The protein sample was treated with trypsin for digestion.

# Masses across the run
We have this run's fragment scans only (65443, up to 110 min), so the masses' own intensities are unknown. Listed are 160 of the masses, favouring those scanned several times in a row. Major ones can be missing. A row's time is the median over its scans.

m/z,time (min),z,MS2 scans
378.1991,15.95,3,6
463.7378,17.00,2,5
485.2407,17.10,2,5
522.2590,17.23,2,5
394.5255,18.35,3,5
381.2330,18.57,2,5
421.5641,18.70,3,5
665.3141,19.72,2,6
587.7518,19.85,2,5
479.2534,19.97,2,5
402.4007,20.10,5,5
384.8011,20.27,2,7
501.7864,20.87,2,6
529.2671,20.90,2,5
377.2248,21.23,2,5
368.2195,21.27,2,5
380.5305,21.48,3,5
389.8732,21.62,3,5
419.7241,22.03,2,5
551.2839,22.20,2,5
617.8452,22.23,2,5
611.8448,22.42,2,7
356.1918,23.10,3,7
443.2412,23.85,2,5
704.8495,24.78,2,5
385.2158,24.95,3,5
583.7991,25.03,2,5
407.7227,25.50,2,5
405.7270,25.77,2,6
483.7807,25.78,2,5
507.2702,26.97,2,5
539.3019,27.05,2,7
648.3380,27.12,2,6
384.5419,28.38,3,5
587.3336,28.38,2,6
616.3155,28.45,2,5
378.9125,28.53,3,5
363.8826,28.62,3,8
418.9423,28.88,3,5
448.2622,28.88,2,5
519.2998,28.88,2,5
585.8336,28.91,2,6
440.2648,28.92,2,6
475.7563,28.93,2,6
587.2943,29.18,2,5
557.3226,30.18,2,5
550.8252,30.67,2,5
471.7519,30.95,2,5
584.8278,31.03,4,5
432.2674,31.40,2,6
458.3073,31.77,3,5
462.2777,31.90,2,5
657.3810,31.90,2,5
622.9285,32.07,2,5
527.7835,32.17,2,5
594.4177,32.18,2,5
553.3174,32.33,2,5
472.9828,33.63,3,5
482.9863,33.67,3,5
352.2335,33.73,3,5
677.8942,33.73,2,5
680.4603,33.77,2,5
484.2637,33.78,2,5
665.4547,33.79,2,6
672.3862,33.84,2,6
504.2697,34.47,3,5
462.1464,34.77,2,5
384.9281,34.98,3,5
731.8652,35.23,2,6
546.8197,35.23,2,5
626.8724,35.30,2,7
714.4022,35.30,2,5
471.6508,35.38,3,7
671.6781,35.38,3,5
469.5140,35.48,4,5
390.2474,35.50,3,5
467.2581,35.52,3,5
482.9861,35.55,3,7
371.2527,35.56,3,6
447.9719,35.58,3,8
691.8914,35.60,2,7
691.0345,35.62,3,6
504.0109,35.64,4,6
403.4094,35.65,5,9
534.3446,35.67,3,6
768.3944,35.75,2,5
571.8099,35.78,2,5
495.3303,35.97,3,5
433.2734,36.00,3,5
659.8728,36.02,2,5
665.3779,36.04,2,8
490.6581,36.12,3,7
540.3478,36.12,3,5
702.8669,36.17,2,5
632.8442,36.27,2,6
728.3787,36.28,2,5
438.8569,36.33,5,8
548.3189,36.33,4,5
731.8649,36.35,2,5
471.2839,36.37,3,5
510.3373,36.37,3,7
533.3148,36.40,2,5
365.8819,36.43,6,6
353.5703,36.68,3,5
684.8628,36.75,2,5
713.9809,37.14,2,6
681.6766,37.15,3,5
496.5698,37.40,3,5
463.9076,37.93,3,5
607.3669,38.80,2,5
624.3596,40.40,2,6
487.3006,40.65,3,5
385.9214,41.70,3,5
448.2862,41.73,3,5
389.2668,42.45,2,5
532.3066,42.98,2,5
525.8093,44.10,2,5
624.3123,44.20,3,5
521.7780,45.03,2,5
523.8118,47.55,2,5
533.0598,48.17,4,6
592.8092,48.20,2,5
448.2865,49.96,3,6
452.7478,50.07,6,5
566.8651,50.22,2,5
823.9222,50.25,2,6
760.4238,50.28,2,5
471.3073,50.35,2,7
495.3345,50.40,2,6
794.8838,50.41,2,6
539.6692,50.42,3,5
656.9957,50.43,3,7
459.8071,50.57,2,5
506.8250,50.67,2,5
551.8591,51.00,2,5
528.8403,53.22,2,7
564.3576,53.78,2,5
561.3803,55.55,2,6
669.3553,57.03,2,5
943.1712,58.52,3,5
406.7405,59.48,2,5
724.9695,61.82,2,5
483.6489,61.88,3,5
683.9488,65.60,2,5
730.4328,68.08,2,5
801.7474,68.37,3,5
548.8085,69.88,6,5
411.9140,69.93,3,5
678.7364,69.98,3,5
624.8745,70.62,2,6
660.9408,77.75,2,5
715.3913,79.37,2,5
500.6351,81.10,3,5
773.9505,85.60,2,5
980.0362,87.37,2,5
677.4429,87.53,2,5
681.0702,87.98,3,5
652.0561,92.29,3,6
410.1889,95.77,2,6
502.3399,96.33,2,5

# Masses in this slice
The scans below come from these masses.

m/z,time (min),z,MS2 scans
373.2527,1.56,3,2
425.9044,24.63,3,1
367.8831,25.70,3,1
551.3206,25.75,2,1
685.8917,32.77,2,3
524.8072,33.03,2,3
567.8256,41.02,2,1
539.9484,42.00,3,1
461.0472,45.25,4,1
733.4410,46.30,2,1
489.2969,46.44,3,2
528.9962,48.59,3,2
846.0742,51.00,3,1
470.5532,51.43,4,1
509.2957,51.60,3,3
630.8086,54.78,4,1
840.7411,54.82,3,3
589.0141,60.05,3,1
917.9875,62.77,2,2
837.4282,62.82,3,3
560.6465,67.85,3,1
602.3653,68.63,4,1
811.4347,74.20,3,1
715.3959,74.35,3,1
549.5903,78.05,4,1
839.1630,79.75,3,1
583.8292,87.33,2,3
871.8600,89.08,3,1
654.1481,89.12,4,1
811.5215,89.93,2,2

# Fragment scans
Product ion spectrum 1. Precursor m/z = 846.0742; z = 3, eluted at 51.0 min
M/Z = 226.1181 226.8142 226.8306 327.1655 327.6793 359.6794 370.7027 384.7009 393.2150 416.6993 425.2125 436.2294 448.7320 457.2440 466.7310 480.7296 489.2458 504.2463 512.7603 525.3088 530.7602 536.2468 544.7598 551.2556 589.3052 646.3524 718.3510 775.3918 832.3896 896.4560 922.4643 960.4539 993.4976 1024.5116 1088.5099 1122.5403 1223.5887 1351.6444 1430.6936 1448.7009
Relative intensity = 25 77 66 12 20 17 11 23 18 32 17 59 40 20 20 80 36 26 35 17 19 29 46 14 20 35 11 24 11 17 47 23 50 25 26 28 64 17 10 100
Candidates:
1. (tmtpro)-M(ox)HENQQPQTEAFELSAAER - 0.99
Identified fragments:
1448.7009: y13
480.7296: b5++
1223.5887: y11
993.4976: y9
922.4643: y8
544.7598: b6++
646.3524: y6
416.6993: b4++
536.2468: b6-NH3++
1122.5403: y10
1088.5099: b6
1024.5116: b6-CH4SO
226.1181: int(QP)
775.3918: y7
960.4539: b5
589.3052: b2
896.4560: b5-CH4SO
359.6794: b3++
525.3088: b2-CH4SO
1351.6444: y12
327.1655: int(PQT)
832.3896: b4
718.3510: b3
1430.6936: y13-H2O

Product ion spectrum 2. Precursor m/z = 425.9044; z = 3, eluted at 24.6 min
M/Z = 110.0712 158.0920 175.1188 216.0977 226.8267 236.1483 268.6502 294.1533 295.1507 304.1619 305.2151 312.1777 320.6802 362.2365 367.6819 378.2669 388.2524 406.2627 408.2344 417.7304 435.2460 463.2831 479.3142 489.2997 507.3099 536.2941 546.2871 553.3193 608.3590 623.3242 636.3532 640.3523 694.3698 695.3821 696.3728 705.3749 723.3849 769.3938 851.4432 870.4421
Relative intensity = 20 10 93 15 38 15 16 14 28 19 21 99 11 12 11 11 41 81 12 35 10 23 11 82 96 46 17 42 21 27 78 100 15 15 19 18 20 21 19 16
Candidates:
1. (tmtpro)-TTESQIHR - 0.99
Identified fragments:
640.3523: y5
312.1777: y2
507.3099: b2
175.1188: y1
489.2997: b2-H2O
406.2627: b1
636.3532: b3
536.2941: y4-NH3
553.3193: y4
295.1507: y2-NH3
623.3242: y5-NH3
769.3938: y6
608.3590: a3
305.2151: intact tag
723.3849: b4
110.0712: imm H
851.4432: b5
705.3749: b4-H2O
870.4421: y7
268.6502: y4-NH3++
216.0977: int(SQ)
408.2344: y3-NH3
378.2669: a1
479.3142: a2
320.6802: y5++
158.0920: y1-NH3

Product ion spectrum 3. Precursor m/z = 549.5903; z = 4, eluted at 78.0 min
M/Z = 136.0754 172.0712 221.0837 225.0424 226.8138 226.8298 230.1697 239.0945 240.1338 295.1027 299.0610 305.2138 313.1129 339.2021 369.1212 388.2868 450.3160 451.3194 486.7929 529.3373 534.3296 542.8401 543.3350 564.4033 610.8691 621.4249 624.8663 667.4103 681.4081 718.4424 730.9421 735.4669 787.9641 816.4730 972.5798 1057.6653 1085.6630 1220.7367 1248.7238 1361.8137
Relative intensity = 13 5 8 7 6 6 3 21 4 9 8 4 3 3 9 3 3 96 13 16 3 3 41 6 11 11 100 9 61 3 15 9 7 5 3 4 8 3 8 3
Candidates:
1. (tmtpro)-ERVPVSIYLVNGIK(tmtpro) - 0.99
Identified fragments:
624.8663: b8++
451.3194: y1
681.4081: b9++
543.3350: b7++
730.9421: b10++
486.7929: b6++
136.0754: imm Y
621.4249: y3
735.4669: y4
1248.7238: b8
1085.6630: b7
787.9641: b11++
564.4033: y2
816.4730: b12++
172.0712: int(NG)
1057.6653: a7
305.2138: intact tag
972.5798: b6
718.4424: y4-NH3
1361.8137: b9
534.3296: b7-H2O++
1220.7367: a8

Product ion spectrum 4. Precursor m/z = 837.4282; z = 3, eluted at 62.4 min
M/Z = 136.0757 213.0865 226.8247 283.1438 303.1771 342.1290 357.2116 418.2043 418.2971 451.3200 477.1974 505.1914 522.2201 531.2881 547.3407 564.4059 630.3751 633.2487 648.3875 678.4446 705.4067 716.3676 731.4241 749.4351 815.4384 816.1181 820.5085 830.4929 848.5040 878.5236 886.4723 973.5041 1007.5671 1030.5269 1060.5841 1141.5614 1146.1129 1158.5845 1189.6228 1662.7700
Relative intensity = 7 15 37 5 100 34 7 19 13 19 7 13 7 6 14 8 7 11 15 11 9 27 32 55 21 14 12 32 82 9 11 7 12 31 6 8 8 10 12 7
Candidates:
1. (tmtpro)-LETTVPDEYQGSAVGQIN(deam)QR - 0.98
Identified fragments:
303.1771: y2
848.5040: b5
749.4351: b4
342.1290: int(PDE)
731.4241: b4-H2O
830.4929: b5-H2O
1030.5269: y10
716.3676: y6
815.4384: y7
418.2043: y3
213.0865: int(PD)
648.3875: b3
547.3407: b2
418.2971: b1
505.1914: int(PDEY)
1189.6228: b8
820.5085: a5
633.2487: int(PDEYQ)
886.4723: y8
1158.5845: y11
1141.5614: y11-NH3
136.0757: imm Y
1662.7700: y15
630.3751: b3-H2O
973.5041: y9
531.2881: y4
1060.5841: b7

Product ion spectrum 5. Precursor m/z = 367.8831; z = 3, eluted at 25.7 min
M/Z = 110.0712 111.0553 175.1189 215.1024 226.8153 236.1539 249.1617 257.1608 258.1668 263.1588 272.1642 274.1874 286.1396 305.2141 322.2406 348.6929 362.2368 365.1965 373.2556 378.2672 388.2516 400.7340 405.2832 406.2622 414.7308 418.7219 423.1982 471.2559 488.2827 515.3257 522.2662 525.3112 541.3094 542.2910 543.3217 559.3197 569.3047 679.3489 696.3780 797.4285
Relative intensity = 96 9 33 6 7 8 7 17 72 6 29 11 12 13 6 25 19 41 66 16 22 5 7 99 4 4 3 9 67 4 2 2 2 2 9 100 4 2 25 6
Candidates:
1. (tmtpro)-THADVVR - 0.99
Identified fragments:
559.3197: y5
406.2622: b1
110.0712: imm H
488.2827: y4
373.2556: y3
365.1965: b4++
175.1189: y1
272.1642: b2++
348.6929: y6++
696.3780: y6
257.1608: y2-NH3
378.2672: a1
305.2141: intact tag
286.1396: int(ADV)
274.1874: y2
543.3217: b2
471.2559: y4-NH3
215.1024: int(DV)
263.1588: b2-H2O++
515.3257: a2
414.7308: b5++
423.1982: int(HADV)
525.3112: b2-H2O
541.3094: y5-H2O
542.2910: y5-NH3
679.3489: y6-NH3

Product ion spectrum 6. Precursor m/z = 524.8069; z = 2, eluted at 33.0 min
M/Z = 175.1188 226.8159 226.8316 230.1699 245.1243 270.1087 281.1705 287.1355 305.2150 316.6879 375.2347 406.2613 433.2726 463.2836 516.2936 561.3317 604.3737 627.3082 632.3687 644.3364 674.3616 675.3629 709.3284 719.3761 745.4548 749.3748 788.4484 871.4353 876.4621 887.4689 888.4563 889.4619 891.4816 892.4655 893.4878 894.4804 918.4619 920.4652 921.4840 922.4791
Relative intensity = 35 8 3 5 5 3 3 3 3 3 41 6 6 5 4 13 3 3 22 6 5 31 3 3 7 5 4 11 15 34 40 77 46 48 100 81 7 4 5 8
Candidates:
1. (tmtpro)-GAQALER - 0.90
Identified fragments:
175.1188: y1
632.3687: b4
561.3317: b3
745.4548: b5
433.2726: b2
516.2936: precursor-NH3++
287.1355: y2-NH3
305.2150: intact tag
604.3737: a4
Further peaks fit a co-eluting peptide: (tmtpro)-TGPDISR (2+), giving y3 375.2347, b2 463.2836, y6 644.3364, b4 675.3629, b5 788.4484

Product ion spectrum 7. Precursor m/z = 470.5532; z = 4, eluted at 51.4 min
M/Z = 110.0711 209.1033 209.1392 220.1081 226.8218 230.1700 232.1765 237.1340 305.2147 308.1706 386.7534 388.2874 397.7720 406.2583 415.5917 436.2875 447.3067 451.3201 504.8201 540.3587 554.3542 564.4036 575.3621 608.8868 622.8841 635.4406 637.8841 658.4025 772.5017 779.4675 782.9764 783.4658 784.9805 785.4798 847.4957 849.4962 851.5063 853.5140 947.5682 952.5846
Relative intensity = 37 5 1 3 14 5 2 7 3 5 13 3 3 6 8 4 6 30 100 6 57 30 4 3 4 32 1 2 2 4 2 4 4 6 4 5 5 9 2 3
Candidates:
1. (tmtpro)-K(tmtpro)GVDVHALK(tmtpro) - 0.99
Identified fragments:
504.8201: b4++
554.3542: b5++
110.0711: imm H
635.4406: y3
451.3201: y1
564.4036: y2
386.7534: y4++
415.5917: b6+++
237.1340: int(VH)
447.3067: b3++
209.1033: int(HA)
308.1706: int(VHA)
436.2875: y5++
622.8841: b6++
305.2147: intact tag
397.7720: b2++
772.5017: y4
658.4025: b7++
209.1392: int(VH-CO)

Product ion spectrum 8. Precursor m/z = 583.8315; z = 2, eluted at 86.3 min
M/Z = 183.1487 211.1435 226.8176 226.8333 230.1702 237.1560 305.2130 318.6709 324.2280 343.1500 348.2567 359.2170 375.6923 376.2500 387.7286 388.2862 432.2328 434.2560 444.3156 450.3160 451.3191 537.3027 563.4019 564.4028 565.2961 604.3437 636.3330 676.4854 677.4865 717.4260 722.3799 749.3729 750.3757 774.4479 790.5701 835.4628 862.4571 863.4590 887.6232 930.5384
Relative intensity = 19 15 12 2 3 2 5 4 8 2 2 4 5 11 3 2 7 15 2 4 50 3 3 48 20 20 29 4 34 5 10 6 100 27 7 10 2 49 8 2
Candidates: unassigned
Part of the spectrum fits: (tmtpro)-EMANLPILLK(tmtpro) (3+), giving y1 451.3191, y2 564.4028, b2 565.2961, b3 636.3330, y3 677.4865, b4 750.3757, y4 790.5701, b5 863.4590, y5 887.6232

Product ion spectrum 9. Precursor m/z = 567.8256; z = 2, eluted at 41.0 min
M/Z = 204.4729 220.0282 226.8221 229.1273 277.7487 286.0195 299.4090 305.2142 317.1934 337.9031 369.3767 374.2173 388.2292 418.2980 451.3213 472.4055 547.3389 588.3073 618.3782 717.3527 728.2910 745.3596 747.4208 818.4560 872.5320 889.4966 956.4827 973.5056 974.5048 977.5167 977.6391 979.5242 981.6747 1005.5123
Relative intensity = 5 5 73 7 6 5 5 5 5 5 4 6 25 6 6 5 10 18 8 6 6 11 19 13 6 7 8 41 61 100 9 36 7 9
Candidates:
1. (tmtpro)-LEAEAAAR - 0.99
Identified fragments:
388.2292: y4
747.4208: b4
588.3073: y6
818.4560: b5
547.3389: b2
618.3782: b3
229.1273: y2-NH3
889.4966: b6
418.2980: b1
717.3527: y7
305.2142: intact tag
317.1934: y3

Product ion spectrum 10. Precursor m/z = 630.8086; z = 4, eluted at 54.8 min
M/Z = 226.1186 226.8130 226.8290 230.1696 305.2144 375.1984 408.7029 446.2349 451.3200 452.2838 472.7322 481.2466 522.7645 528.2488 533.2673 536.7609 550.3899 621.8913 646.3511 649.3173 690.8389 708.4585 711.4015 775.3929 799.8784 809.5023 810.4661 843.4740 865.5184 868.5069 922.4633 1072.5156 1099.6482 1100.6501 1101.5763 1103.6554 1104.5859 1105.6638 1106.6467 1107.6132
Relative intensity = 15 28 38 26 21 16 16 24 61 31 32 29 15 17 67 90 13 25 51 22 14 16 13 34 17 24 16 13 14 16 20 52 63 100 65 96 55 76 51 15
Against scan 1, this peptide measures about 16.00 Da lighter. Shared peaks include scan 1's y6, y7 and y8. Moved by the same mass, divided by the ion's charge: that scan's b4++ to 408.7029, b5++ to 472.7322, b6 to 1072.5156, b6++ to 536.7609.
Candidates:
1. (tmtpro)-MHENQQPQTEAFELSAAER - 0.99
Identified fragments:
536.7609: b6++
533.2673: y5
1072.5156: b6
646.3511: y6
775.3929: y7
472.7322: b5++
446.2349: y4
649.3173: b8++
305.2144: intact tag
922.4633: y8
528.2488: b6-NH3++
799.8784: b11++
408.7029: b4++
375.1984: y3
690.8389: b9-H2O++

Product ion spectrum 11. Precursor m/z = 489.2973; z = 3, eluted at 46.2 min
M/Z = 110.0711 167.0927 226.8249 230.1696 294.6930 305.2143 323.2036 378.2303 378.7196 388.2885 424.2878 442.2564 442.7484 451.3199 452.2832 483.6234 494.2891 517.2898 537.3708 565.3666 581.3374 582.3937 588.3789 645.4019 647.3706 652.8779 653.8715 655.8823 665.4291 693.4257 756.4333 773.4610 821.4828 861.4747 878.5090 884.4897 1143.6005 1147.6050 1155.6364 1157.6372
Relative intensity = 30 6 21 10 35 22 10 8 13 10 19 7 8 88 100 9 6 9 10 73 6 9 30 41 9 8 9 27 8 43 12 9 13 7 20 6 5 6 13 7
Candidates:
1. (tmtpro)-FIQQGHK(tmtpro) - 0.99
Identified fragments:
452.2832: b1
451.3199: y1
565.3666: b2
693.4257: b3
645.4019: y3
294.6930: y2++
110.0711: imm H
588.3789: y2
305.2143: intact tag
878.5090: b5
424.2878: a1
378.7196: y4-NH3++
821.4828: b4
756.4333: y4-NH3
537.3708: a2
323.2036: y3++
773.4610: y4
483.6234: precursor-NH3+++
665.4291: a3
442.7484: y5-NH3++
861.4747: b5-NH3
884.4897: y5-NH3

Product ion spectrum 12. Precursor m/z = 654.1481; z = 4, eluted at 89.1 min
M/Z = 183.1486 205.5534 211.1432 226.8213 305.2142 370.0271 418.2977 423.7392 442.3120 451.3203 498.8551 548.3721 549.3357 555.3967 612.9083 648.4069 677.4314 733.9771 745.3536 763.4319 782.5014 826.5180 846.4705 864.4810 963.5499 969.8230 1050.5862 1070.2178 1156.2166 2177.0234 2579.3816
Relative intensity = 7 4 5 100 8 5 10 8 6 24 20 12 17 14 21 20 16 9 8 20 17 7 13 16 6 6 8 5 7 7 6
Candidates:
1. (tmtpro)-IMVDTVSPLEDILK(tmtpro)K(tmtpro) - 0.50
2. (tmtpro)-IMVDTVSPLEDLLK(tmtpro)K(tmtpro) - 0.50
Leucine and isoleucine cannot be told apart here.
Identified fragments (first sequence):
451.3203: y1
612.9083: y5++
648.4069: b3
498.8551: y3++
763.4319: b4
782.5014: y8++
549.3357: b2
677.4314: y6++
864.4810: b5
555.3967: y4++
846.4705: b5-H2O
418.2977: b1
733.9771: y7++
1050.5862: b7
305.2142: intact tag
183.1486: int(PL-CO)
963.5499: b6
442.3120: y2++
211.1432: int(PL)

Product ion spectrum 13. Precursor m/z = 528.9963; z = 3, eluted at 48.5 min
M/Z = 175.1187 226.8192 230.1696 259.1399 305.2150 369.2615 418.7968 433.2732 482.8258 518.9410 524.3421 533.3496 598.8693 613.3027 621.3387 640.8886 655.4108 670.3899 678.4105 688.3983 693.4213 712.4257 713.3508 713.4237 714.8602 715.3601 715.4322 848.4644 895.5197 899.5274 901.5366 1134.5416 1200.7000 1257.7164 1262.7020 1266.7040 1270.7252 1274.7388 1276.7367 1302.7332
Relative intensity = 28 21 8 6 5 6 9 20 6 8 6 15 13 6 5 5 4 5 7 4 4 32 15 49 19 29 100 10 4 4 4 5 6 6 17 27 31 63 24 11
Candidates:
1. (tmtpro)-K(tmtpro)VQTMITR - 0.99
Identified fragments:
175.1187: y1
533.3496: b4++
598.8693: b5++
848.4644: y7
418.7968: b2++
524.3421: b4-H2O++
482.8258: b3++
369.2615: b1++
259.1399: y2-NH3
305.2150: intact tag
621.3387: y5
655.4108: b6++

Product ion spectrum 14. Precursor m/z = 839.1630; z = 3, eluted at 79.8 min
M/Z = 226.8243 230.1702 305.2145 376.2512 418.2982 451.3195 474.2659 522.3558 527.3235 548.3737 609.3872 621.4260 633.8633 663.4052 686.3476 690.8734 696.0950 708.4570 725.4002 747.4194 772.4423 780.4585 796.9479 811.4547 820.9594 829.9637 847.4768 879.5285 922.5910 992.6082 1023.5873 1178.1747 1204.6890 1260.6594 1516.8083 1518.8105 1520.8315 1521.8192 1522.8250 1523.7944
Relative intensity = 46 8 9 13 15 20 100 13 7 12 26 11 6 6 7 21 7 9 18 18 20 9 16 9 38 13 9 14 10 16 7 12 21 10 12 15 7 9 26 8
Candidates:
1. (tmtpro)-AMK(tmtpro)NPDDLVTLVSAK(tmtpro) with an M+1 precursor - 0.99
Identified fragments:
609.3872: y3
690.8734: b7++
451.3195: y1
747.4194: b8++
796.9479: b9++
376.2512: b1
522.3558: y2
922.5910: y6
305.2145: intact tag
708.4570: y4
847.4768: b10++
527.3235: b4++
1023.5873: b14-H2O++

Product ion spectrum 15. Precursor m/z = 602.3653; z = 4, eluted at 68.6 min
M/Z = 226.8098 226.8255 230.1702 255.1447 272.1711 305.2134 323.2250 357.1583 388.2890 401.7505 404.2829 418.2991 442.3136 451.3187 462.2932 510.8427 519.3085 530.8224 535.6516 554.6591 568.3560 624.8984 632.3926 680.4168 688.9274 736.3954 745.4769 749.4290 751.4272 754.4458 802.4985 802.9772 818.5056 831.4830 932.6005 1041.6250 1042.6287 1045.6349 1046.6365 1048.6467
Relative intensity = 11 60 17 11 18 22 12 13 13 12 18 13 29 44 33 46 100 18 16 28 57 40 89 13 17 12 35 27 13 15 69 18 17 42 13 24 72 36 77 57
Candidates:
1. (tmtpro)-VDIIGPMQIDHK(tmtpro)K(tmtpro) - 0.99
Identified fragments:
519.3085: b2
632.3926: b3
802.4985: b5
568.3560: y4++
510.8427: y3++
451.3187: y1
831.4830: y9++
624.8984: y5++
745.4769: b4
442.3136: y2++
554.6591: y9+++
305.2134: intact tag
802.9772: y8++
404.2829: b1
688.9274: y6++
535.6516: y8+++
754.4458: y7++
357.1583: int(PMQ)
680.4168: y6-NH3++

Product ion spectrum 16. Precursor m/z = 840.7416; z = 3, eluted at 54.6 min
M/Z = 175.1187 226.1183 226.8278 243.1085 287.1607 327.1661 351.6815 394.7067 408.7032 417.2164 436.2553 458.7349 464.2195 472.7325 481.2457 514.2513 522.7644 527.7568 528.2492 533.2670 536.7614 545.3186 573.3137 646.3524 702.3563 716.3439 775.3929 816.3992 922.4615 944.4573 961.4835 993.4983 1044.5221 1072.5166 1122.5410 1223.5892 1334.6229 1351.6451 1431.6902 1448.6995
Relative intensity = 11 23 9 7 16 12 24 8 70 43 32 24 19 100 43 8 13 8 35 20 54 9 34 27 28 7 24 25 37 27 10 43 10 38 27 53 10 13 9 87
The same neutral mass as scan 10, at another charge and at about the same time. Shared peaks include that scan's b4++, b5++, b6, b6++, y5, y6, y7 and y8.
Candidates:
1. (tmtpro)-MHENQQPQTEAFELSAAER - 0.99
Identified fragments:
472.7325: b5++
1448.6995: y13
408.7032: b4++
536.7614: b6++
1223.5892: y11
993.4983: y9
1072.5166: b6
922.4615: y8
528.2492: b6-NH3++
573.3137: b2
436.2553: b1
702.3563: b3
1122.5410: y10
646.3524: y6
944.4573: b5
816.3992: b4
775.3929: y7
351.6815: b3++
226.1183: int(QP)
533.2670: y5
464.2195: b5-NH3++
287.1607: b2++
1351.6451: y12
327.1661: int(PQT)
175.1187: y1
1334.6229: y12-NH3
1044.5221: a6
545.3186: a2
527.7568: b6-H2O++
716.3439: y13-NH3++
243.1085: int(NQ)

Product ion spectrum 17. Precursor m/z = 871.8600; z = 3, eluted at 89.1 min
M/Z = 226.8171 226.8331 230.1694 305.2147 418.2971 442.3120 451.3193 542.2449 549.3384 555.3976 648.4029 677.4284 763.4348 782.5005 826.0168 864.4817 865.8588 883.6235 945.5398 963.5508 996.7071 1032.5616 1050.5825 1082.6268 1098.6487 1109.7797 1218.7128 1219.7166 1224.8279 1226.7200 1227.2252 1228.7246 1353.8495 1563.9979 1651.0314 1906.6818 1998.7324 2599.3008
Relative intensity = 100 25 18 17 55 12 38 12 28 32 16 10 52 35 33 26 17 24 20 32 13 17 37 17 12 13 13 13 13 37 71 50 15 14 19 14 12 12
Candidates:
1. (tmtpro)-IMVDTVSPLEDILK(tmtpro)K(tmtpro) - 0.50
2. (tmtpro)-IMVDTVSPLEDLLK(tmtpro)K(tmtpro) - 0.50
Leucine and isoleucine cannot be told apart here.
Identified fragments (first sequence):
418.2971: b1
763.4348: b4
451.3193: y1
1050.5825: b7
782.5005: y8++
826.0168: y9++
963.5508: b6
555.3976: y4++
549.3384: b2
864.4817: b5
883.6235: y2
945.5398: b6-H2O
1651.0314: y9
1032.5616: b7-H2O
305.2147: intact tag
865.8588: precursor-H2O+++
648.4029: b3
1353.8495: y6
1563.9979: y8
1224.8279: y5
996.7071: y3
1109.7797: y4
1098.6487: y14++
442.3120: y2++
677.4284: y6++

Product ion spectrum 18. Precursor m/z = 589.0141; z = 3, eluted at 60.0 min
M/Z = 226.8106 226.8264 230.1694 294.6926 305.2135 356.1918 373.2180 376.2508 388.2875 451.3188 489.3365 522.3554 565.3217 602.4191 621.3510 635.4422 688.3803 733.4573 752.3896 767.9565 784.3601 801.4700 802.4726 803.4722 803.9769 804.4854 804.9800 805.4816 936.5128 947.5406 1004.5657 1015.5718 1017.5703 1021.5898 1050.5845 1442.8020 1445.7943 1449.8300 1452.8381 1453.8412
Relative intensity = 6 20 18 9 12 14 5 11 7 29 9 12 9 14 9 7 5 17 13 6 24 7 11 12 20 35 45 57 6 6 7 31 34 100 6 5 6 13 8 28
Candidates:
1. (tmtpro)-ASGTMLAQLHK(tmtpro) - 0.90
Identified fragments:
451.3188: y1
752.3896: b5
305.2135: intact tag
376.2508: b1
294.6926: y2++
621.3510: b4
936.5128: b7
Further peaks fit a co-eluting peptide: (tmtpro)-ALIMAPTR (2+), giving y3 373.2180, b2 489.3365, b3 602.4191, y6 688.3803, b4 733.4573

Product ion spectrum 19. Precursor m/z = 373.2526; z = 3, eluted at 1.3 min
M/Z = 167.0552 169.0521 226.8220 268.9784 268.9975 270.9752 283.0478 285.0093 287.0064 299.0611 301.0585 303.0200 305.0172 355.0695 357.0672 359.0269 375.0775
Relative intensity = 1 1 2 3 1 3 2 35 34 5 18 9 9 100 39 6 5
Candidates: unidentified

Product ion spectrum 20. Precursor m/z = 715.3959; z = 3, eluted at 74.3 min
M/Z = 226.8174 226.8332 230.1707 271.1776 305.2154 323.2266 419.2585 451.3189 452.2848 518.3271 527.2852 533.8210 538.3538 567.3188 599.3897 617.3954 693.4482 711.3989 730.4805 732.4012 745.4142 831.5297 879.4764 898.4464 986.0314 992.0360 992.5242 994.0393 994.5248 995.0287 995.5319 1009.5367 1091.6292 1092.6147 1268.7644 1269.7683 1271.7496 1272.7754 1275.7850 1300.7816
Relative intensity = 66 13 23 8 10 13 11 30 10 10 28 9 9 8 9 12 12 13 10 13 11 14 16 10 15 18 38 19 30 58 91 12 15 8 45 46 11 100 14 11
Candidates:
1. (tmtpro)-FTASRADLVFGSNSVLR - 0.80
Identified fragments:
527.2852: b7++
879.4764: y8
1091.6292: y10
732.4012: y7
711.3989: b4
452.2848: b1
305.2154: intact tag
271.1776: y2-NH3

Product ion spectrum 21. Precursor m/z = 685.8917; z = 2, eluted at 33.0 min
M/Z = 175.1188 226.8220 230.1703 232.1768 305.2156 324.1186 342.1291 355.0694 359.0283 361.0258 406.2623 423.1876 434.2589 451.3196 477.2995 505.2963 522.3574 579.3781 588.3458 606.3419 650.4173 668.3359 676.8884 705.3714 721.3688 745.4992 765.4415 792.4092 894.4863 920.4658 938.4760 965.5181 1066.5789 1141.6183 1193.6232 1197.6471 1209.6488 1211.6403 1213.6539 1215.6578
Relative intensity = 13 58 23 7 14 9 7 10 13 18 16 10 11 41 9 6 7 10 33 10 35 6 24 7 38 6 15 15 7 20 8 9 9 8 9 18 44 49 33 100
Candidates:
1. (tmtpro)-TAEDAQK(tmtpro) - 0.99
Identified fragments:
451.3196: y1
721.3688: b4
650.4173: y3
676.8884: precursor-H2O++
920.4658: b6
406.2623: b1
792.4092: b5
765.4415: y4
305.2156: intact tag
606.3419: b3
579.3781: y2
965.5181: y6
477.2995: b2
894.4863: y5

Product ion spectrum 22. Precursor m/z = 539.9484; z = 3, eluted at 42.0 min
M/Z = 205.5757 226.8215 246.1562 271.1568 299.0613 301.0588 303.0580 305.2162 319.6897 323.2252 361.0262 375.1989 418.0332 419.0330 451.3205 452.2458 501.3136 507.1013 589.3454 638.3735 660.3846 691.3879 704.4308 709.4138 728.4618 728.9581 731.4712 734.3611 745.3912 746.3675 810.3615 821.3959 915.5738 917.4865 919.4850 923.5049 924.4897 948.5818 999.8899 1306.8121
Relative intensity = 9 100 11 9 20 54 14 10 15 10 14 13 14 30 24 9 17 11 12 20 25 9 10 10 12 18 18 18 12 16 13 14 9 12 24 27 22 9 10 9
Candidates:
1. (tmtpro)-M(ox)NEDVAHNVLR - 0.99
Identified fragments:
923.5049: y8
638.3735: y5
501.3136: y4
746.3675: b4-CH4SO
319.6897: y5++
810.3615: b4
709.4138: y6
305.2162: intact tag
452.2458: b1

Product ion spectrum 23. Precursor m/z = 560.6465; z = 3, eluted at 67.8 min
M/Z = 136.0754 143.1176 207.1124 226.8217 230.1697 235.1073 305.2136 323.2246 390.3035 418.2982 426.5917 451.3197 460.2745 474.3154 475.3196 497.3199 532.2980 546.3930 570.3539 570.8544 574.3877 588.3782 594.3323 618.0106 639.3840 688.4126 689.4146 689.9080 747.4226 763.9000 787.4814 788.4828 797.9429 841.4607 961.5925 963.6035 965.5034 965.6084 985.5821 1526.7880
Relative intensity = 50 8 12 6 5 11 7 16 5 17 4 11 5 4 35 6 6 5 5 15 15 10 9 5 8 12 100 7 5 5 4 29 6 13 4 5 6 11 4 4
Candidates: unknown

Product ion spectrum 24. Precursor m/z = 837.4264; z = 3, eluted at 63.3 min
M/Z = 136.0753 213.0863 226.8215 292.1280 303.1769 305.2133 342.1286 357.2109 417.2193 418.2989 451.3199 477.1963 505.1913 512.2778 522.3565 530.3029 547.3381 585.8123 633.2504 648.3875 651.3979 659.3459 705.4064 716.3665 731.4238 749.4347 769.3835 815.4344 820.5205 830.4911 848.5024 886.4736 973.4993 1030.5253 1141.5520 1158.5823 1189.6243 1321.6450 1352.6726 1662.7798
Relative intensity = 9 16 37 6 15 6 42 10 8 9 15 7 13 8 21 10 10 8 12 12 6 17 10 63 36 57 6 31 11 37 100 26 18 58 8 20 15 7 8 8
Same precursor as scan 4. A modification may sit on another residue here, which would move the fragments between the two sites. The peaks in common include that scan's y2, y6, y7, y8, y9, y10, y11 and y15.
Candidates:
1. (tmtpro)-LETTVPDEYQGSAVGQ(deam)INQR - 0.98
Identified fragments:
848.5024: b5
716.3665: y6
1030.5253: y10
749.4347: b4
342.1286: int(PDE)
830.4911: b5-H2O
731.4238: b4-H2O
815.4344: y7
886.4736: y8
1158.5823: y11
973.4993: y9
659.3459: y5
213.0863: int(PD)
303.1769: y2
1189.6243: b8
505.1913: int(PDEY)
633.2504: int(PDEYQ)
648.3875: b3
530.3029: y4
547.3381: b2
136.0753: imm Y
418.2989: b1
1662.7798: y15
417.2193: y3
1141.5520: y11-NH3
1321.6450: y12
305.2133: intact tag
292.1280: int(YQ)

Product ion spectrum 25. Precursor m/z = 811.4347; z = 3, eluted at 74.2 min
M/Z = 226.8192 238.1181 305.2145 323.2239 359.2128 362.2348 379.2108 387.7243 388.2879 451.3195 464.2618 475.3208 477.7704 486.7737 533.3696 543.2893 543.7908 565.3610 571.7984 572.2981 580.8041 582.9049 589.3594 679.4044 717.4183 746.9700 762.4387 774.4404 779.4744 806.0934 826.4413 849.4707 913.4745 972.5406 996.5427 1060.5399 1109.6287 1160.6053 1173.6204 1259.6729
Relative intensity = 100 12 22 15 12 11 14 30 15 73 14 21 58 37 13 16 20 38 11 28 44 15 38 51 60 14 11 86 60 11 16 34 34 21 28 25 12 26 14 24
Candidates:
1. (tmtpro)-GINQGPTMGVIFSM(ox)NNK(tmtpro) - 0.99
Identified fragments:
774.4404: b5
451.3195: y1
717.4183: b4
679.4044: y3
589.3594: b3
565.3610: y2
913.4745: y5
849.4707: y5-CH4SO
996.5427: y6-CH4SO
1160.6053: b9
1060.5399: y6
1259.6729: b10
305.2145: intact tag
972.5406: b7
475.3208: b2
826.4413: y4
1173.6204: y7
1109.6287: y7-CH4SO
762.4387: y4-CH4SO
362.2348: b1

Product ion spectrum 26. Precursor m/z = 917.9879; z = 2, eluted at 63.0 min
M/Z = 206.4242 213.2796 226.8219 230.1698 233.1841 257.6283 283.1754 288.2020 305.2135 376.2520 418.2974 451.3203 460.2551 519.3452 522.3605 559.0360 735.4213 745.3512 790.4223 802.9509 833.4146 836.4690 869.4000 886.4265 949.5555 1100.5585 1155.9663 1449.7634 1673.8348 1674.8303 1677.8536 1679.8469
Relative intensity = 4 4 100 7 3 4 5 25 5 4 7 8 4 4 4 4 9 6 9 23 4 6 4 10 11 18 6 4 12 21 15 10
Candidates:
1. (tmtpro)-LTTDTLPAEEGDLR - 0.99
Identified fragments:
288.2020: y2
1100.5585: y10
949.5555: b6
886.4265: y8
735.4213: b4
418.2974: b1
836.4690: b5
305.2135: intact tag
519.3452: b2
460.2551: y4
869.4000: y8-NH3

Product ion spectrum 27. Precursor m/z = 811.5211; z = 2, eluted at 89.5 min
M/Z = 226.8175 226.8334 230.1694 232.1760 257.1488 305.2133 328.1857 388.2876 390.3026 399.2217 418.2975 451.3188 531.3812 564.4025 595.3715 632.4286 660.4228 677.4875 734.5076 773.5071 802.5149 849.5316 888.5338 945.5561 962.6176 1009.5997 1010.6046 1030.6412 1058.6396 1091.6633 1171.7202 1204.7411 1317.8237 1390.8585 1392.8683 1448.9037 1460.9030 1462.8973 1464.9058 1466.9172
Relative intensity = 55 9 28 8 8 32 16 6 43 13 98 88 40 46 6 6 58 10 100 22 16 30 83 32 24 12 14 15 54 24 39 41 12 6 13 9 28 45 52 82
Candidates:
1. (tmtpro)-ILELDGLLK(tmtpro) - 0.99
Identified fragments:
734.5076: y4
418.2975: b1
451.3188: y1
888.5338: b5
660.4228: b3
1058.6396: b7
564.4025: y2
390.3026: a1
1204.7411: y8
531.3812: b2
1171.7202: b8
945.5561: b6
305.2133: intact tag
849.5316: y5
962.6176: y6
1091.6633: y7
773.5071: b4
802.5149: precursor-H2O++
1030.6412: a7
399.2217: int(LDGL)
677.4875: y3
632.4286: a3

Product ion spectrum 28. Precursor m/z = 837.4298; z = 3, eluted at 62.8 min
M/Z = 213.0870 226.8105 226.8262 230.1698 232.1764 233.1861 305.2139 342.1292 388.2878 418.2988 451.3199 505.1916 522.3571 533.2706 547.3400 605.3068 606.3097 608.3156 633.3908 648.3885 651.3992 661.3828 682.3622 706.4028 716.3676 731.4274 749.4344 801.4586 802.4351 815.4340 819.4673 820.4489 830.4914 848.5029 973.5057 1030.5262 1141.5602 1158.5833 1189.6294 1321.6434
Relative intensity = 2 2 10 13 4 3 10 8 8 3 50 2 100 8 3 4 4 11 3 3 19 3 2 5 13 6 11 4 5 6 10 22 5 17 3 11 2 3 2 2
Candidates:
1. (tmtpro)-LETTVPDEYQGSAVGQINQ(deam)R - 0.45
2. (tmtpro)-LETTVPDEYQGSAVGQ(deam)INQR - 0.40
3. (tmtpro)-LETTVPDEYQGSAVGQIN(deam)QR - 0.10
Positional isomers that this scan does not fully resolve.
Identified fragments (first sequence):
848.5029: b5
716.3676: y6
749.4344: b4
1030.5262: y10
305.2139: intact tag
342.1292: int(PDE)
815.4340: y7
731.4274: b4-H2O
830.4914: b5-H2O
648.3885: b3
1158.5833: y11
547.3400: b2
418.2988: b1
973.5057: y9
1189.6294: b8
505.1916: int(PDEY)
1141.5602: y11-NH3
1321.6434: y12

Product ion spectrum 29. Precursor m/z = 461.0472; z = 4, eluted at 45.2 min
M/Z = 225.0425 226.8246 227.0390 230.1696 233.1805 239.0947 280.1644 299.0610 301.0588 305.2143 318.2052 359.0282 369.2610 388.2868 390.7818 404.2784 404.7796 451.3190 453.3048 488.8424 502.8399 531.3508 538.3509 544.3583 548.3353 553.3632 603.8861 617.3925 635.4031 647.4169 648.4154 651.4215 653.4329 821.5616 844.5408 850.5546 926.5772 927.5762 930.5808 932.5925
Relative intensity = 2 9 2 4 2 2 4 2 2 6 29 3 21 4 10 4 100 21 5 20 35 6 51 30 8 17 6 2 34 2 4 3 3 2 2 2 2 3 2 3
Candidates:
1. (tmtpro)-K(tmtpro)APVTTPSK(tmtpro) - 0.99
Identified fragments:
404.7796: b2++
538.3509: y2
502.8399: b4++
635.4031: y3
544.3583: b5-H2O++
318.2052: y3++
369.2610: b1++
451.3190: y1
553.3632: b5++
305.2143: intact tag
603.8861: b6++
453.3048: b3++
617.3925: y3-H2O

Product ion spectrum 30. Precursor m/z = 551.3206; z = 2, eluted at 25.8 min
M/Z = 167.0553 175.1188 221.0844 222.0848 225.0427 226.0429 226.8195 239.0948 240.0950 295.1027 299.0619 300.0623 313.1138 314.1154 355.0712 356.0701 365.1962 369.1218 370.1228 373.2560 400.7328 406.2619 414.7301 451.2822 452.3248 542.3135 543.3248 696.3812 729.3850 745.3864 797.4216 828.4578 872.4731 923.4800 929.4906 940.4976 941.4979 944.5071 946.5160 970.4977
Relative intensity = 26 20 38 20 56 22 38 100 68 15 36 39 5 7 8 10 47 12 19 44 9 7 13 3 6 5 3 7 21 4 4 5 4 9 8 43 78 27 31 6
Same neutral mass as scan 5, at another charge and at about the same time. Recurring here: that scan's b1, b2, b4++, b5++, y1, y3 and y6.
Candidates:
1. (tmtpro)-THADVVR - 0.90
Identified fragments:
365.1962: b4++
373.2560: y3
729.3850: b4
175.1188: y1
414.7301: b5++
696.3812: y6
406.2619: b1
828.4578: b5
542.3135: precursor-H2O++
543.3248: b2

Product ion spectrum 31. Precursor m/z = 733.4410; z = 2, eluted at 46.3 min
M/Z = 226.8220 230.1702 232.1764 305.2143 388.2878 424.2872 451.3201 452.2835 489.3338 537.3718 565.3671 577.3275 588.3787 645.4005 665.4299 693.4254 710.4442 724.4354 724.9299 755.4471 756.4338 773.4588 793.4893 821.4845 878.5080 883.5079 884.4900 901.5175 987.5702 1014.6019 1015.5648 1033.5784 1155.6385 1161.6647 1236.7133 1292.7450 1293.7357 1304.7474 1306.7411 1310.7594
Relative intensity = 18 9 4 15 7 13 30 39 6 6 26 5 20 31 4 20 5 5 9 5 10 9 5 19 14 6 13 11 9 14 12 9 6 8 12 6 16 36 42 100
Same neutral mass as scan 11, at another charge and at about the same time. The peaks in common include that scan's b2, b3, b4, b5, y1, y2, y3 and y4.
Candidates:
1. (tmtpro)-FIQQGHK(tmtpro) - 0.99
Identified fragments:
452.2835: b1
645.4005: y3
451.3201: y1
565.3671: b2
693.4254: b3
588.3787: y2
821.4845: b4
305.2143: intact tag
1014.6019: y6
878.5080: b5
424.2872: a1
884.4900: y5-NH3
1015.5648: b6
901.5175: y5
756.4338: y4-NH3
773.4588: y4
724.9299: precursor-NH3++
987.5702: a6
537.3718: a2
724.4354: precursor-H2O++
793.4893: a4
755.4471: y4-H2O
665.4299: a3

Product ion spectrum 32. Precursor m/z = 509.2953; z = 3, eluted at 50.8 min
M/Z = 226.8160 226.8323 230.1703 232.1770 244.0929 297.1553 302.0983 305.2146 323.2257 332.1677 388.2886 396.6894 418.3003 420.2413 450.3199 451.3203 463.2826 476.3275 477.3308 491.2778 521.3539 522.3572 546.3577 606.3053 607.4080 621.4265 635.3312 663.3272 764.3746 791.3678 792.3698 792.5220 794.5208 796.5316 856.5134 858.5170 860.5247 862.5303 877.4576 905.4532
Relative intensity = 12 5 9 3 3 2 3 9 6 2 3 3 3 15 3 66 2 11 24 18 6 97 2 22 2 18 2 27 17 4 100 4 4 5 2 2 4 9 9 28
Candidates:
1. (tmtpro)-DAN(deam)GELVAK(tmtpro) - 0.99
Identified fragments:
792.3698: b5
522.3572: y2
451.3203: y1
905.4532: b6
663.3272: b4
606.3053: b3
621.4265: y3
491.2778: b2
764.3746: a5
420.2413: b1
877.4576: a6
305.2146: intact tag
244.0929: int(AN(deam)G)
302.0983: int(N(deam)GE)
635.3312: a4
463.2826: a2

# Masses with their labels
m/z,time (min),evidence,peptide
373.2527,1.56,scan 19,no label
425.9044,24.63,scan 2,(tmtpro)-TTESQIHR
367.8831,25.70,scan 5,(tmtpro)-THADVVR
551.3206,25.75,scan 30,(tmtpro)-THADVVR
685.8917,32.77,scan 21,(tmtpro)-TAEDAQK(tmtpro)
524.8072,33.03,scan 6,(tmtpro)-GAQALER
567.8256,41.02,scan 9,(tmtpro)-LEAEAAAR
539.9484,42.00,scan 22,(tmtpro)-M(ox)NEDVAHNVLR
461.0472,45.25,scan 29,(tmtpro)-K(tmtpro)APVTTPSK(tmtpro)
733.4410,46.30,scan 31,(tmtpro)-FIQQGHK(tmtpro)
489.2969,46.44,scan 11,(tmtpro)-FIQQGHK(tmtpro)
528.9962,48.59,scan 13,(tmtpro)-K(tmtpro)VQTMITR
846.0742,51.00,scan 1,(tmtpro)-M(ox)HENQQPQTEAFELSAAER
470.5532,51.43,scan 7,(tmtpro)-K(tmtpro)GVDVHALK(tmtpro)
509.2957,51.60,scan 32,(tmtpro)-DAN(deam)GELVAK(tmtpro)
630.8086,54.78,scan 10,(tmtpro)-MHENQQPQTEAFELSAAER
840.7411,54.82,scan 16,(tmtpro)-MHENQQPQTEAFELSAAER
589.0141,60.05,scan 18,(tmtpro)-ASGTMLAQLHK(tmtpro)
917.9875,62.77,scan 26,(tmtpro)-LTTDTLPAEEGDLR
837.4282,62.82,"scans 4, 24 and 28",(tmtpro)-LETTVPDEYQGSAVGQ(deam)INQR
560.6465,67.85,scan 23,no label
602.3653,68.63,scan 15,(tmtpro)-VDIIGPMQIDHK(tmtpro)K(tmtpro)
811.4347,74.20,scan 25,(tmtpro)-GINQGPTMGVIFSM(ox)NNK(tmtpro)
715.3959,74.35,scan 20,(tmtpro)-FTASRADLVFGSNSVLR (uncertain)
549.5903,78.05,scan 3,(tmtpro)-ERVPVSIYLVNGIK(tmtpro)
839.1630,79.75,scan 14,(tmtpro)-AMK(tmtpro)NPDDLVTLVSAK(tmtpro) with an M+1 precursor
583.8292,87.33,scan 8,no label
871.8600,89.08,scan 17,(tmtpro)-IMVDTVSPLEDILK(tmtpro)K(tmtpro) (I or L uncertain)
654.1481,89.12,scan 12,(tmtpro)-IMVDTVSPLEDILK(tmtpro)K(tmtpro) (I or L uncertain)
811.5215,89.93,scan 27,(tmtpro)-ILELDGLLK(tmtpro)